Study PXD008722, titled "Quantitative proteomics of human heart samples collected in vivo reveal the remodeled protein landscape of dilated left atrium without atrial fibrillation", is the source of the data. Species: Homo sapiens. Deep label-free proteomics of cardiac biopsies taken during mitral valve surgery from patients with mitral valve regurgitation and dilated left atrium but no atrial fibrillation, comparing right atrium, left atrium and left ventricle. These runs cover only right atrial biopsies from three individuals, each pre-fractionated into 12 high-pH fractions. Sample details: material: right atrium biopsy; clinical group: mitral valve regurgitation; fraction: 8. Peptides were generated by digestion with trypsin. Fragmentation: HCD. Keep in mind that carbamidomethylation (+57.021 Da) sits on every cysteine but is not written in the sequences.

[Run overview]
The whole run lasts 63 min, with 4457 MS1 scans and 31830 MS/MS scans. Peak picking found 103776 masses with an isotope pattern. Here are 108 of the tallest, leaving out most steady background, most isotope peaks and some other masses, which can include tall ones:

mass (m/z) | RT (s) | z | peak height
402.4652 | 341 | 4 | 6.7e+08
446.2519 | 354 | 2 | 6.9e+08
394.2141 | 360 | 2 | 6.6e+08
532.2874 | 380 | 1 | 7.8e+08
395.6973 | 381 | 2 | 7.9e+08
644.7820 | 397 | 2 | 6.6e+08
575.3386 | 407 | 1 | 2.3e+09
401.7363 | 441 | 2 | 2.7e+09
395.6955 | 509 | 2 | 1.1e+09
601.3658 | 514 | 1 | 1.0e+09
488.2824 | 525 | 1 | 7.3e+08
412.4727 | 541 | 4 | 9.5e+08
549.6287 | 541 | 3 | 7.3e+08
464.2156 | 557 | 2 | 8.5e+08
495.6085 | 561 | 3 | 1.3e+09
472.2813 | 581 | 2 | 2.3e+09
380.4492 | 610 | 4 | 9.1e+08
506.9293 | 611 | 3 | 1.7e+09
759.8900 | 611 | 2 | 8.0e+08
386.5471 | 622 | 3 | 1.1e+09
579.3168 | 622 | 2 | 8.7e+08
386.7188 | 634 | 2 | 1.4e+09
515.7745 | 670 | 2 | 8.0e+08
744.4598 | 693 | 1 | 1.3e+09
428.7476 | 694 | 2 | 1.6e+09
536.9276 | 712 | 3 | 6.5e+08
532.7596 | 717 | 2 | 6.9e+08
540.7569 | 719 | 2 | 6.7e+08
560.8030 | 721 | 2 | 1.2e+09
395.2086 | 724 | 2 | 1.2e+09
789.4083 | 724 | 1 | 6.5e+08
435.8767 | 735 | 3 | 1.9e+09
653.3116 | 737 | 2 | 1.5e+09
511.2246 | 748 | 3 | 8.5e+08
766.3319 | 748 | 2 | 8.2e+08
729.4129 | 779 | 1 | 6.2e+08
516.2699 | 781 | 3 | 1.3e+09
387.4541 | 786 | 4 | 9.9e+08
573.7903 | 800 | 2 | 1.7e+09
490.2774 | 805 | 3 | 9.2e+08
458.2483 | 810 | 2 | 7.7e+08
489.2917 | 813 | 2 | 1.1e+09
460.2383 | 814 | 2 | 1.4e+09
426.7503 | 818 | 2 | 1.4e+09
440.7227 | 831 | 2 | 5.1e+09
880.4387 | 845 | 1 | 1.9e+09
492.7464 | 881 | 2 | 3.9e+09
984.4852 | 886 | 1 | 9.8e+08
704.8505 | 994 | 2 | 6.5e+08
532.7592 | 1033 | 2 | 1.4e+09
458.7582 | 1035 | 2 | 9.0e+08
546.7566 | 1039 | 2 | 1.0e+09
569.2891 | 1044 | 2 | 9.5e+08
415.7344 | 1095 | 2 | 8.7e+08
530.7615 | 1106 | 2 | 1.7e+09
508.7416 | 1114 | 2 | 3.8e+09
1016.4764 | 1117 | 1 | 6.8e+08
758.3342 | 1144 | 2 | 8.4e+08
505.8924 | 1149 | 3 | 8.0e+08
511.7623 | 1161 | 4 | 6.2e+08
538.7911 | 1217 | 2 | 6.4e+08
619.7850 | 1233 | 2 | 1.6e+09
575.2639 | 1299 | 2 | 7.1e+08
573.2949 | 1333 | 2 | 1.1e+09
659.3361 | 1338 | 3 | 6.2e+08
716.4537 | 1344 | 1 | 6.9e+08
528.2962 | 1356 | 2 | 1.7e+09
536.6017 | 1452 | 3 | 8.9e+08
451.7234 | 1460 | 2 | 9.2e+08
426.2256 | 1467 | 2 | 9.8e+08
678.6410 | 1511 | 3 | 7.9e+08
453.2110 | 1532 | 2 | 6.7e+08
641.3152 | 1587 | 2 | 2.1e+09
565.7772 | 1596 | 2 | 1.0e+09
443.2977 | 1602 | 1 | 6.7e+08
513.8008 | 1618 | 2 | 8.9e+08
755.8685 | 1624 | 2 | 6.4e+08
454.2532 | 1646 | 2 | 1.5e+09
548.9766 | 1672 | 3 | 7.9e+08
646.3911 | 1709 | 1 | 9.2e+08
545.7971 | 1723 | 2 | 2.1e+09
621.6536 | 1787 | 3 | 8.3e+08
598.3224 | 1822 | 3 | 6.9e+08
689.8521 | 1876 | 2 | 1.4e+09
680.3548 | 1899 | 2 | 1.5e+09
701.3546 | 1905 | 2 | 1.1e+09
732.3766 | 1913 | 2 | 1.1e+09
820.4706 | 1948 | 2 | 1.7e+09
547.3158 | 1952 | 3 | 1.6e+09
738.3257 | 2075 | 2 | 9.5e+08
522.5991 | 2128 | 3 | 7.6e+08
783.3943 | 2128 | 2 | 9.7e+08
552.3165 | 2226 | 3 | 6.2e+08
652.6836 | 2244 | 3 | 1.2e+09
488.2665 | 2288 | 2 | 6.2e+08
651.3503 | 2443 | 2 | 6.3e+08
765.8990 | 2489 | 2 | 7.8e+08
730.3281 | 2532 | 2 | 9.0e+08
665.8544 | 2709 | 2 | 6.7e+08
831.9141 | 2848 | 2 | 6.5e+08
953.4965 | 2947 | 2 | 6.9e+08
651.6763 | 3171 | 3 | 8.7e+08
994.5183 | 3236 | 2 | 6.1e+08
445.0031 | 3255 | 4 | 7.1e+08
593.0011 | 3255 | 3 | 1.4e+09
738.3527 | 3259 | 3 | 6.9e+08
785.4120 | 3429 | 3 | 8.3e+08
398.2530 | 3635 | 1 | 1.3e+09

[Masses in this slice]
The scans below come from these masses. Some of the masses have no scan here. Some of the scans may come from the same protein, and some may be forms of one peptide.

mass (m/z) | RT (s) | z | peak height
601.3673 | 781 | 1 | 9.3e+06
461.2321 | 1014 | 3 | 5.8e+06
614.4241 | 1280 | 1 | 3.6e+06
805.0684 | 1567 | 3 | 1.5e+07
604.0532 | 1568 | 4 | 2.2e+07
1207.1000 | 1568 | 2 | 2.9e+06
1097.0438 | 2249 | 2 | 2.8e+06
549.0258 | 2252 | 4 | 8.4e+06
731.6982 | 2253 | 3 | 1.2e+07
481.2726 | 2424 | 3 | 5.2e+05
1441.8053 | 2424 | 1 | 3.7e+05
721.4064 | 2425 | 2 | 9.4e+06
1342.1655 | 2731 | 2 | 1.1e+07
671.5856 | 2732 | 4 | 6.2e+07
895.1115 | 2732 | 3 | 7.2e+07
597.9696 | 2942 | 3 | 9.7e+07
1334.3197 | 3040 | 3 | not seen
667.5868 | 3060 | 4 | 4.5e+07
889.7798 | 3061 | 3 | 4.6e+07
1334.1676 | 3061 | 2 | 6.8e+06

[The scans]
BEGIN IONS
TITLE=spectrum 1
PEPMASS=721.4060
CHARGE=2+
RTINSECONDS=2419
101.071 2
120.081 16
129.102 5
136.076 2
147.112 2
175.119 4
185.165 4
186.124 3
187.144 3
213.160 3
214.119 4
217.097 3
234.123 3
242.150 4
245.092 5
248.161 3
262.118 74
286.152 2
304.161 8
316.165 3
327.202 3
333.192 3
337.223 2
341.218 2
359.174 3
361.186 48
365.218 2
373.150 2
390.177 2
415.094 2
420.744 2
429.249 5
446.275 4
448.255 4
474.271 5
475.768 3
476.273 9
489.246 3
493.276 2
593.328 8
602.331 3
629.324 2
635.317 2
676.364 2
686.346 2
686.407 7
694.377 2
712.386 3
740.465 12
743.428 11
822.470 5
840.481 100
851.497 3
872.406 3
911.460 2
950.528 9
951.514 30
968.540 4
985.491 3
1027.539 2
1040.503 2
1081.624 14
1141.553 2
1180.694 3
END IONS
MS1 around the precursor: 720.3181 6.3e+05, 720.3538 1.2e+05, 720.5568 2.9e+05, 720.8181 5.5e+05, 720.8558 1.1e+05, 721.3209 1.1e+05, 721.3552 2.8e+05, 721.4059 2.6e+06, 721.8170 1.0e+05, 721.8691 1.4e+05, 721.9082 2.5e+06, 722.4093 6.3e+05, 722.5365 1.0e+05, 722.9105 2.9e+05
What it could be:
#1 FNVIQPGPIK(succ)TK	fairly high, 90%
Explained peaks:
| m/z | ion |
|---|---|
| 840.48 | y7 |
| 262.12 | b2 |
| 361.19 | b3 |
| 951.51 | y8-NH3 |
| 120.08 | immonium F |
| 1081.62 | y9 |
| 743.43 | y6 |
| 950.53 | y8-H2O |
| 476.27 | y3 |
| 593.33 | internal-PGPIK(succ) |
| 686.41 | y5 |
| 245.09 | b2-NH3 |
| 474.27 | b4 |
| 822.47 | y7-H2O |
| 129.10 | y1-H2O |
| 214.12 | internal-NV |
| 446.28 | a4 |
| 968.54 | y8 |
| 242.15 | internal-IQ |
| 185.17 | internal-VI-CO |
| 333.19 | a3 |
| 1180.69 | y10 |
| 186.12 | internal-NV-CO |
| 234.12 | a2 |
| 248.16 | y2 |
| 213.16 | internal-VI |
| 327.20 | internal-NVI |
| 602.33 | b5 |
| 475.77 | y8-H2O++ |
| 365.22 | internal-PGPI |
| 420.74 | y7++ |
| 694.38 | internal-PGPIK(succ)T |
| 101.07 | immonium Q |
| 341.22 | internal-VIQ |
| 147.11 | y1 |

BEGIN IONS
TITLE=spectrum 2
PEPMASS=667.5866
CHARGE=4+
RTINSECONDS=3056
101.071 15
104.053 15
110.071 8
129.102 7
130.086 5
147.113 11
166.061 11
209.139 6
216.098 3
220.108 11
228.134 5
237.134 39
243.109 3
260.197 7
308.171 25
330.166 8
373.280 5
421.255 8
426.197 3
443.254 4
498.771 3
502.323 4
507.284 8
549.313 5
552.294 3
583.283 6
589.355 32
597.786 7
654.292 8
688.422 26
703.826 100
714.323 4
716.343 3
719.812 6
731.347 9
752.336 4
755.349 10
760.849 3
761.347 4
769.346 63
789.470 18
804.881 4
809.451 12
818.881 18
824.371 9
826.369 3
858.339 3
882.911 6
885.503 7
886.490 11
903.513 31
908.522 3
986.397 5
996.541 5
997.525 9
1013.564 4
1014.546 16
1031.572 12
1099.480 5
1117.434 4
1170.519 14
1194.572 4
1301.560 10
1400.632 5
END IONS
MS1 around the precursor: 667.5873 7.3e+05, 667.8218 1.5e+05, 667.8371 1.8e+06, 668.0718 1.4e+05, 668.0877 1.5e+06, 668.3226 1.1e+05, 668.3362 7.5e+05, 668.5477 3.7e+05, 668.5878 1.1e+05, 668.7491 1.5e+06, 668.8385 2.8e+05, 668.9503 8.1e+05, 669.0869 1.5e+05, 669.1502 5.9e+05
What it could be:
#1 VHAIQCDVRDPDMVQNTVSELIK	high, 99%
Explained peaks:
| m/z | ion |
|---|---|
| 703.83 | b12++ |
| 769.35 | b13++ |
| 237.13 | b2 |
| 589.36 | y5 |
| 903.51 | y8 |
| 688.42 | y6 |
| 308.17 | b3 |
| 818.88 | b14++ |
| 789.47 | y7 |
| 1014.55 | y9-NH3 |
| 104.05 | immonium M |
| 101.07 | immonium Q |
| 1031.57 | y9 |
| 886.49 | y8-NH3 |
| 147.11 | y1 |
| 824.37 | b7 |
| 507.28 | y9-H2O++ |
| 421.26 | b4 |
| 110.07 | immonium H |
| 330.17 | internal-SEL |
| 260.20 | y2 |
| 597.79 | b10++ |
| 885.50 | y8-H2O |
| 129.10 | y1-H2O |
| 882.91 | b15++ |
| 209.14 | a2 |
| 130.09 | y1-NH3 |
| 549.31 | b5 |
| 373.28 | y3 |
| 228.13 | internal-VQ |
| 502.32 | y4 |
| 443.25 | y8-H2O++ |
| 1194.57 | b10 |
| 1013.56 | y9-H2O |
| 216.10 | internal-NT |
| 243.11 | internal-QN |

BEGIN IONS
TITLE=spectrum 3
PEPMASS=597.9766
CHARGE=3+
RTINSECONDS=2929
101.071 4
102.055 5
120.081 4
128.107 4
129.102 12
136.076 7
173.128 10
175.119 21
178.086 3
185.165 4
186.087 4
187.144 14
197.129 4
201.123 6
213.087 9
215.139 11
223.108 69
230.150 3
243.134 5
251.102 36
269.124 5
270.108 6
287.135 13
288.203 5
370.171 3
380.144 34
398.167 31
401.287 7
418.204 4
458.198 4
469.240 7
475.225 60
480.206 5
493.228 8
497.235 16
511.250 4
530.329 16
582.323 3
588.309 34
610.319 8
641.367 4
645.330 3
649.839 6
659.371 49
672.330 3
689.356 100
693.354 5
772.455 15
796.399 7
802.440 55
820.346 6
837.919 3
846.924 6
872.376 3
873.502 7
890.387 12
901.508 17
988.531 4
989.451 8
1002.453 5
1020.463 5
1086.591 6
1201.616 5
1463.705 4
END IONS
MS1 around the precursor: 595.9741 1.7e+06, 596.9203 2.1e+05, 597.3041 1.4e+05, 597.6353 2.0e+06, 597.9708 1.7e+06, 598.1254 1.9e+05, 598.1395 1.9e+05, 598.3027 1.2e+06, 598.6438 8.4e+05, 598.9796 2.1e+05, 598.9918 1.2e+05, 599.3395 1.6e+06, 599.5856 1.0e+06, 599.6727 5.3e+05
What it could be:
#1 VTKEQW(diox)DTIEELIR	fairly high, 85%
Explained peaks:
| m/z | ion |
|---|---|
| 659.37 | y5 |
| 175.12 | y1 |
| 530.33 | y4 |
| 772.46 | y6 |
| 173.13 | a2 |
| 796.40 | y12++ |
| 401.29 | y3 |
| 873.50 | y7 |
| 846.92 | y13++ |
| 201.12 | b2 |
| 288.20 | y2 |
| 1020.46 | b8 |
| 1002.45 | b8-H2O |
| 102.06 | immonium E |
| 641.37 | y5-H2O |
| 101.07 | immonium Q |
| 988.53 | y8 |
| 1463.71 | y11 |
| 837.92 | y13-H2O++ |

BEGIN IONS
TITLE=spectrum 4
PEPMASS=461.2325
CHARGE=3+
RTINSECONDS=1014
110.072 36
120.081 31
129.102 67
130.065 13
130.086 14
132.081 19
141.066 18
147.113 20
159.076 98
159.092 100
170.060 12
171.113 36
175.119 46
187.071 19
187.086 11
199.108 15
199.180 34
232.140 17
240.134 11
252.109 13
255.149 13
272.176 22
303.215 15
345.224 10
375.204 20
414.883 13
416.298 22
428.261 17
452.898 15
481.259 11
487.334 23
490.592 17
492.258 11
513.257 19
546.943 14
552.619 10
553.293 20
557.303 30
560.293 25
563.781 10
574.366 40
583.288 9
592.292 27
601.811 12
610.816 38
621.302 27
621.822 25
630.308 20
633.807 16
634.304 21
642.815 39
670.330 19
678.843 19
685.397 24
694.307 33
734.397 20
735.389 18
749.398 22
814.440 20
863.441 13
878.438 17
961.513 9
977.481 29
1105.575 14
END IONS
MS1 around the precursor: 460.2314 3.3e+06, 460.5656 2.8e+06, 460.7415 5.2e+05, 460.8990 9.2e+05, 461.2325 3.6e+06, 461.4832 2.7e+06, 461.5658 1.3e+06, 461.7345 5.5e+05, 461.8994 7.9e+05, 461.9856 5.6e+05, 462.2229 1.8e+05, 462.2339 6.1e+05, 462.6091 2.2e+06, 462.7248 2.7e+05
What it could be:
#1 PTGTFEKEM(ox)IGR	high, 99%
Explained peaks:
| m/z | ion |
|---|---|
| 175.12 | y1 |
| 642.82 | y11++ |
| 610.82 | y11-CH4SO++ |
| 171.11 | a2 |
| 120.08 | immonium F |
| 557.30 | y5-CH4SO |
| 592.29 | y10++ |
| 621.30 | y5 |
| 560.29 | y10-CH4SO++ |
| 685.40 | y6-CH4SO |
| 749.40 | y6 |
| 634.30 | y11-NH3++ |
| 814.44 | y7-CH4SO |
| 375.20 | y6++ |
| 513.26 | y8++ |
| 878.44 | y7 |
| 232.14 | y2 |
| 428.26 | y4-CH4SO |
| 633.81 | y11-H2O++ |
| 199.11 | b2 |
| 492.26 | y4 |
| 481.26 | y8-CH4SO++ |
| 563.78 | y9++ |
| 345.22 | y3 |
| 961.51 | y8-CH4SO |
| 583.29 | y10-H2O++ |

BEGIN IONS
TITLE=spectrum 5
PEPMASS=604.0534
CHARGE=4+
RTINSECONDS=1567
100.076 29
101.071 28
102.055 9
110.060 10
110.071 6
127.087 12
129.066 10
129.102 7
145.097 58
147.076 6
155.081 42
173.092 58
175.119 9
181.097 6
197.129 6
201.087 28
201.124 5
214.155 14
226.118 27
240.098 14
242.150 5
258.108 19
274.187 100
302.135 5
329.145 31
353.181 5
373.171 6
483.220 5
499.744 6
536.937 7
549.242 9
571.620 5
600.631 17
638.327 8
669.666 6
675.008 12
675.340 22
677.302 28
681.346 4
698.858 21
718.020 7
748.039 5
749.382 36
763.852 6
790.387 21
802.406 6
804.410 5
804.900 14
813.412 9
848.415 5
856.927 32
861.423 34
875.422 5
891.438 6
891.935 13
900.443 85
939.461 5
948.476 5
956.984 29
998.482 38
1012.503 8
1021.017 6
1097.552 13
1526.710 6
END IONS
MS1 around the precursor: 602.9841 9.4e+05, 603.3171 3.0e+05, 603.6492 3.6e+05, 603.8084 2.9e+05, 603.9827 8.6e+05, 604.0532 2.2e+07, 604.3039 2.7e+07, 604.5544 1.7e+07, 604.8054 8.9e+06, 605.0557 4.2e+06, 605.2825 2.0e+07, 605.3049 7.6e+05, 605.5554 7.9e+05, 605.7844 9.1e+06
What it could be:
#1 ATAEQISSQTGNKVHAIQCDVR	high, 99%
Explained peaks:
| m/z | ion |
|---|---|
| 274.19 | y2 |
| 900.44 | y16++ |
| 173.09 | b2 |
| 145.10 | a2 |
| 155.08 | b2-H2O |
| 998.48 | y8 |
| 749.38 | y13++ |
| 861.42 | y7 |
| 856.93 | y15++ |
| 329.15 | internal-AEQ |
| 956.98 | y17++ |
| 201.09 | internal-AE |
| 101.07 | immonium Q |
| 677.30 | y5 |
| 226.12 | b3-H2O |
| 698.86 | y12++ |
| 790.39 | y6 |
| 258.11 | internal-EQ |
| 600.63 | y16+++ |
| 804.90 | y14-NH3++ |
| 214.16 | internal-QI-CO |
| 240.10 | internal-EQ-H2O |
| 1097.55 | y9 |
| 891.94 | y16-NH3++ |
| 813.41 | y14++ |
| 102.06 | immonium E |
| 549.24 | y4 |
| 175.12 | y1 |
| 638.33 | y17+++ |
| 1012.50 | y18-NH3++ |
| 499.74 | y8++ |
| 891.44 | y16-H2O++ |
| 373.17 | b4 |
| 110.07 | immonium H |
| 1021.02 | y18++ |
| 848.42 | y15-NH3++ |
| 804.41 | y14-H2O++ |
| 483.22 | b5-H2O |
| 302.14 | internal-TAE |
| 948.48 | y17-NH3++ |
| 201.12 | internal-IS |
| 242.15 | internal-QI |
| 571.62 | y15+++ |

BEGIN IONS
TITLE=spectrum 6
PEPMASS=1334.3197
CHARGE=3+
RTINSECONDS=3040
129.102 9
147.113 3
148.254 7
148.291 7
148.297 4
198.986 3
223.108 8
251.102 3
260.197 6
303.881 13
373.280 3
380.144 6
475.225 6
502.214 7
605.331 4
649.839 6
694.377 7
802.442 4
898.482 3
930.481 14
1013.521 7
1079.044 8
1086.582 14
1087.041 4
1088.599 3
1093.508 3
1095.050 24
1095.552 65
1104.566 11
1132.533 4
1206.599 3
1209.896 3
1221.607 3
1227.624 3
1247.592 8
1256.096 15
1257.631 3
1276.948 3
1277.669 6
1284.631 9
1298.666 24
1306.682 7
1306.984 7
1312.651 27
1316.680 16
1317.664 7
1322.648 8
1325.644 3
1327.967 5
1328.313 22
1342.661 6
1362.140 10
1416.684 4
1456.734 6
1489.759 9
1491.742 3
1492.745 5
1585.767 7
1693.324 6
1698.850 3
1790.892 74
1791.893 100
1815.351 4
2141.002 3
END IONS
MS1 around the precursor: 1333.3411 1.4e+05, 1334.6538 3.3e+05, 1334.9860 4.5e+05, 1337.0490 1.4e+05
What it could be:
#1 ATAEQ(deam)ISSQTGNKVHAIQCDVRDPDM(ox)VQNTVSELIK isolated at M+1	fairly high, 90%
Explained peaks:
| m/z | ion |
|---|---|
| 1312.65 | prec-CH4SO+++ |
| 1328.31 | prec-NH3+++ |
| 1256.10 | b23++ |
| 930.48 | y16++ |
| 1362.14 | b25++ |
| 1489.76 | y13 |
| 129.10 | y1-H2O |
| 1247.59 | b23-NH3++ |
| 502.21 | b5 |
| 260.20 | y2 |
| 1277.67 | y11 |
| 1693.32 | y30++ |
| 1327.97 | prec-H2O+++ |
| 1416.68 | b14 |
| 898.48 | y16-CH4SO++ |
| 373.28 | y3 |
| 1491.74 | y26++ |
| 147.11 | y1 |
| 2141.00 | b20 |

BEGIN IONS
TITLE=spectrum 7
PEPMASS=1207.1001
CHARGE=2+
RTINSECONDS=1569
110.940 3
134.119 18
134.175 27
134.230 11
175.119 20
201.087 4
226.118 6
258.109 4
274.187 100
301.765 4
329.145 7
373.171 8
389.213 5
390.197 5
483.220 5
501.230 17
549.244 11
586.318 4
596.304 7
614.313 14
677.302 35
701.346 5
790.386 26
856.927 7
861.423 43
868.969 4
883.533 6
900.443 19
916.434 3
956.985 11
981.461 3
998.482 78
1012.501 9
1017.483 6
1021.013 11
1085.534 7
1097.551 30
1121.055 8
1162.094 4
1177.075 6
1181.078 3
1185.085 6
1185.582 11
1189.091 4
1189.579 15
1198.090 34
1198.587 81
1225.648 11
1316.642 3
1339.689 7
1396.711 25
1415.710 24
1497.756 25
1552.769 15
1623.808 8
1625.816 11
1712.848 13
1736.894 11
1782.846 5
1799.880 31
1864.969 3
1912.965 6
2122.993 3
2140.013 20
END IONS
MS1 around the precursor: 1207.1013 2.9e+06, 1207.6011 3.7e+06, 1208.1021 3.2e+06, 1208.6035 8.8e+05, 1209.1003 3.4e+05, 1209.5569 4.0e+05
The same neutral mass as scan 5, in a different charge state and at about the same time. Recurring here: scan 5's y6, y7, y8, y9, y15++, y16++, y17++ and y18++.
What it could be:
#1 ATAEQISSQTGNKVHAIQCDVR	high, 99%
Explained peaks:
| m/z | ion |
|---|---|
| 274.19 | y2 |
| 1198.59 | prec-NH3++ |
| 998.48 | y8 |
| 861.42 | y7 |
| 677.30 | y5 |
| 1198.09 | prec-H2O++ |
| 1799.88 | y16 |
| 1097.55 | y9 |
| 790.39 | y6 |
| 1497.76 | y13 |
| 1396.71 | y12 |
| 1415.71 | b14 |
| 2140.01 | b20 |
| 175.12 | y1 |
| 900.44 | y16++ |
| 501.23 | b5 |
| 1552.77 | b15 |
| 614.31 | b6 |
| 1712.85 | y15 |
| 549.24 | y4 |
| 1625.82 | y14 |
| 1736.89 | b17 |
| 1225.65 | y10 |
| 1021.01 | y18++ |
| 956.99 | y17++ |
| 1012.50 | y18-NH3++ |
| 1121.06 | y20++ |
| 373.17 | b4 |
| 1623.81 | b16 |
| 1339.69 | y11 |
| 329.15 | internal-AEQ |
| 856.93 | y15++ |
| 1085.53 | y19++ |
| 596.30 | b6-H2O |
| 1912.97 | y17 |
| 226.12 | b3-H2O |
| 1017.48 | b10 |
| 389.21 | y3 |
| 1782.85 | y16-NH3 |
| 483.22 | b5-H2O |
| 701.35 | b7 |
| 201.09 | internal-AE |
| 586.32 | a6 |
| 258.11 | internal-EQ |
| 1316.64 | b13 |
| 2122.99 | b20-NH3 |
| 981.46 | y8-NH3 |
| 916.43 | b9 |

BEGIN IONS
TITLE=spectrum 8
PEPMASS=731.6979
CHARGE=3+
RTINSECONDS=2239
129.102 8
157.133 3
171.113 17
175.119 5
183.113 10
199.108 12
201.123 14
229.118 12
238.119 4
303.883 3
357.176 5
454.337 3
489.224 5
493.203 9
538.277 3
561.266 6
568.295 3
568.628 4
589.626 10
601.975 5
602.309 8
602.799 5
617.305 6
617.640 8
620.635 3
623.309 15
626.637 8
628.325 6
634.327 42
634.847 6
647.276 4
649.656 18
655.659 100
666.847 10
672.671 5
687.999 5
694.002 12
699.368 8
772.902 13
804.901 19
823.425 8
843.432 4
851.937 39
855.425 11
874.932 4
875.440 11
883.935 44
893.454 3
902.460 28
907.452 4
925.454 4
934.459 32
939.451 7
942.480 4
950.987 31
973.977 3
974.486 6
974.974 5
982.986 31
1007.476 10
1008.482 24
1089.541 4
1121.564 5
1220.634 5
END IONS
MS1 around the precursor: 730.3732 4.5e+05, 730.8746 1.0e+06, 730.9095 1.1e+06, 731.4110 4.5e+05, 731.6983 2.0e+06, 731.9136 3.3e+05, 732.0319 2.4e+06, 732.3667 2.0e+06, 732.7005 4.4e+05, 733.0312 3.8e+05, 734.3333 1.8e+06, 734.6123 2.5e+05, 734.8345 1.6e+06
What it could be:
#1 LDPTGTFEKEM(ox)IGRIPCGR	high, 99%
Explained peaks:
| m/z | ion |
|---|---|
| 655.66 | y17+++ |
| 883.94 | y15++ |
| 851.94 | y15-CH4SO++ |
| 934.46 | y16++ |
| 982.99 | y17++ |
| 950.99 | y17-CH4SO++ |
| 902.46 | y16-CH4SO++ |
| 804.90 | y13++ |
| 623.31 | y16+++ |
| 201.12 | a2 |
| 772.90 | y13-CH4SO++ |
| 694.00 | y18+++ |
| 229.12 | b2 |
| 855.43 | y14++ |
| 666.85 | y11++ |
| 602.31 | y5 |
| 823.43 | y14-CH4SO++ |
| 634.85 | y11-CH4SO++ |
| 974.49 | y17-H2O++ M+1 |
| 489.22 | y4 |
| 175.12 | y1 |
| 357.18 | internal-PTGT |
| 602.80 | y10++ |
| 925.45 | y16-H2O++ |
| 874.93 | y15-H2O++ |
| 973.98 | y17-H2O++ |
| 538.28 | y9++ |

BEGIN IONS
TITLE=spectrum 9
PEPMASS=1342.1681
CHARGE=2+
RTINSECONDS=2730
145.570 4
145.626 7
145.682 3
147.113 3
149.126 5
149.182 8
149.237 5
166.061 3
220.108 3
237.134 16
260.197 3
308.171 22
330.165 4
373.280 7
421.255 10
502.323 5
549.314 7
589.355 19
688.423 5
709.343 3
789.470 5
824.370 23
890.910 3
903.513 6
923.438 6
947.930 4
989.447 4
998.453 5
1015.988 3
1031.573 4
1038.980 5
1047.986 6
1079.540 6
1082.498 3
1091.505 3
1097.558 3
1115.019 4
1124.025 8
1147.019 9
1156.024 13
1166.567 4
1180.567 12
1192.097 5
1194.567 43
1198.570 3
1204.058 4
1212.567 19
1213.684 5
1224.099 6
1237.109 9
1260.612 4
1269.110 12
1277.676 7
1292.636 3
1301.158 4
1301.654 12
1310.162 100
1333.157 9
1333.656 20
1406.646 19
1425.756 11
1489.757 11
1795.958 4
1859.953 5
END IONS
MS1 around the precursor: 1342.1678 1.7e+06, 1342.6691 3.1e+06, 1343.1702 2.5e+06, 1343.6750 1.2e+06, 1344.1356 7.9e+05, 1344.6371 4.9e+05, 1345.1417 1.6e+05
Compared with scan 2, the neutral mass is about 16.00 Da heavier. Shared peaks include that scan's y2, y3, y4, y5, y6, y7, y8 and y9. Moved by the same mass, divided by the ion's charge: scan 2's b15++ to 890.91.
What it could be:
#1 VHAIQCDVRDPDM(ox)VQNTVSELIK	high, 99%
Explained peaks:
| m/z | ion |
|---|---|
| 1310.16 | prec-CH4SO++ |
| 1194.57 | b10 |
| 824.37 | b7 |
| 308.17 | b3 |
| 1333.66 | prec-NH3++ |
| 1212.57 | b21++ |
| 1406.65 | b12 |
| 589.36 | y5 |
| 237.13 | b2 |
| 1156.02 | b20++ |
| 1269.11 | b22++ |
| 1489.76 | y13 |
| 1425.76 | y13-CH4SO |
| 421.26 | b4 |
| 1147.02 | b20-H2O++ |
| 1333.16 | prec-H2O++ |
| 1277.68 | y11 |
| 549.31 | b5 |
| 373.28 | y3 |
| 1079.54 | b9 |
| 1047.99 | b18++ |
| 923.44 | b8 |
| 1224.10 | y21++ |
| 903.51 | y8 |
| 998.45 | b17++ |
| 1859.95 | y16 |
| 688.42 | y6 |
| 502.32 | y4 |
| 1192.10 | y21-CH4SO++ |
| 1213.68 | y11-CH4SO |
| 1038.98 | b18-H2O++ |
| 789.47 | y7 |
| 989.45 | b17-H2O++ |
| 1204.06 | b21-NH3++ |
| 1031.57 | y9 |
| 947.93 | b16++ |
| 1166.57 | a10 |
| 1795.96 | y16-CH4SO |
| 330.17 | internal-SEL |
| 1091.51 | b19++ |
| 260.20 | y2 |
| 1082.50 | b19-H2O++ |
| 147.11 | y1 |
| 890.91 | b15++ |
| 709.34 | b6 |
| 1292.64 | y22++ |

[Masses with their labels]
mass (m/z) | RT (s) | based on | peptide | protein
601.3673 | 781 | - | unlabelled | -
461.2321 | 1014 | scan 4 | PTGTFEKEM(ox)IGR | DECR1
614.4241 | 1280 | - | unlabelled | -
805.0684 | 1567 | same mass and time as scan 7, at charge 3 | ATAEQISSQTGNKVHAIQCDVR | DECR1
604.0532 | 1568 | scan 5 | ATAEQISSQTGNKVHAIQCDVR | DECR1
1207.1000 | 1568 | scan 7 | ATAEQISSQTGNKVHAIQCDVR | DECR1
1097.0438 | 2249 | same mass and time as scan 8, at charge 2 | LDPTGTFEKEM(ox)IGRIPCGR | DECR1
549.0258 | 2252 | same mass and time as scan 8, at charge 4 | LDPTGTFEKEM(ox)IGRIPCGR | DECR1
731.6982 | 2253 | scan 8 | LDPTGTFEKEM(ox)IGRIPCGR | DECR1
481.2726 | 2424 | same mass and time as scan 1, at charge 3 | FNVIQPGPIK(succ)TK | DECR1
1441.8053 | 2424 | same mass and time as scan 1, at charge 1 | FNVIQPGPIK(succ)TK | DECR1
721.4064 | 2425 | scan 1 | FNVIQPGPIK(succ)TK | DECR1
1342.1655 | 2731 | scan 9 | VHAIQCDVRDPDM(ox)VQNTVSELIK | DECR1
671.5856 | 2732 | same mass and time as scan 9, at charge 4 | VHAIQCDVRDPDM(ox)VQNTVSELIK | DECR1
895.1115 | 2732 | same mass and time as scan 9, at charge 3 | VHAIQCDVRDPDM(ox)VQNTVSELIK | DECR1
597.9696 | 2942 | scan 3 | VTKEQW(diox)DTIEELIR | DECR1
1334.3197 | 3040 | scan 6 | ATAEQ(deam)ISSQTGNKVHAIQCDVRDPDM(ox)VQNTVSELIK isolated at M+1 | DECR1
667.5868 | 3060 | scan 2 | VHAIQCDVRDPDMVQNTVSELIK | DECR1
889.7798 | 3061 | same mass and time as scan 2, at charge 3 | VHAIQCDVRDPDMVQNTVSELIK | DECR1
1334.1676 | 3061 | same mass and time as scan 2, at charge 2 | VHAIQCDVRDPDMVQNTVSELIK | DECR1

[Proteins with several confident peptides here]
- Scans 1, 2, 3, 4, 5, 6, 7, 8 and 9: 7 peptides of 2,4-dienoyl-CoA reductase [(3E)-enoyl-CoA-producing], mitochondrial (DECR1, Q16698). These scans cover residues 98-133, 235-246, 252-270 and 317-330 of its 335 residues.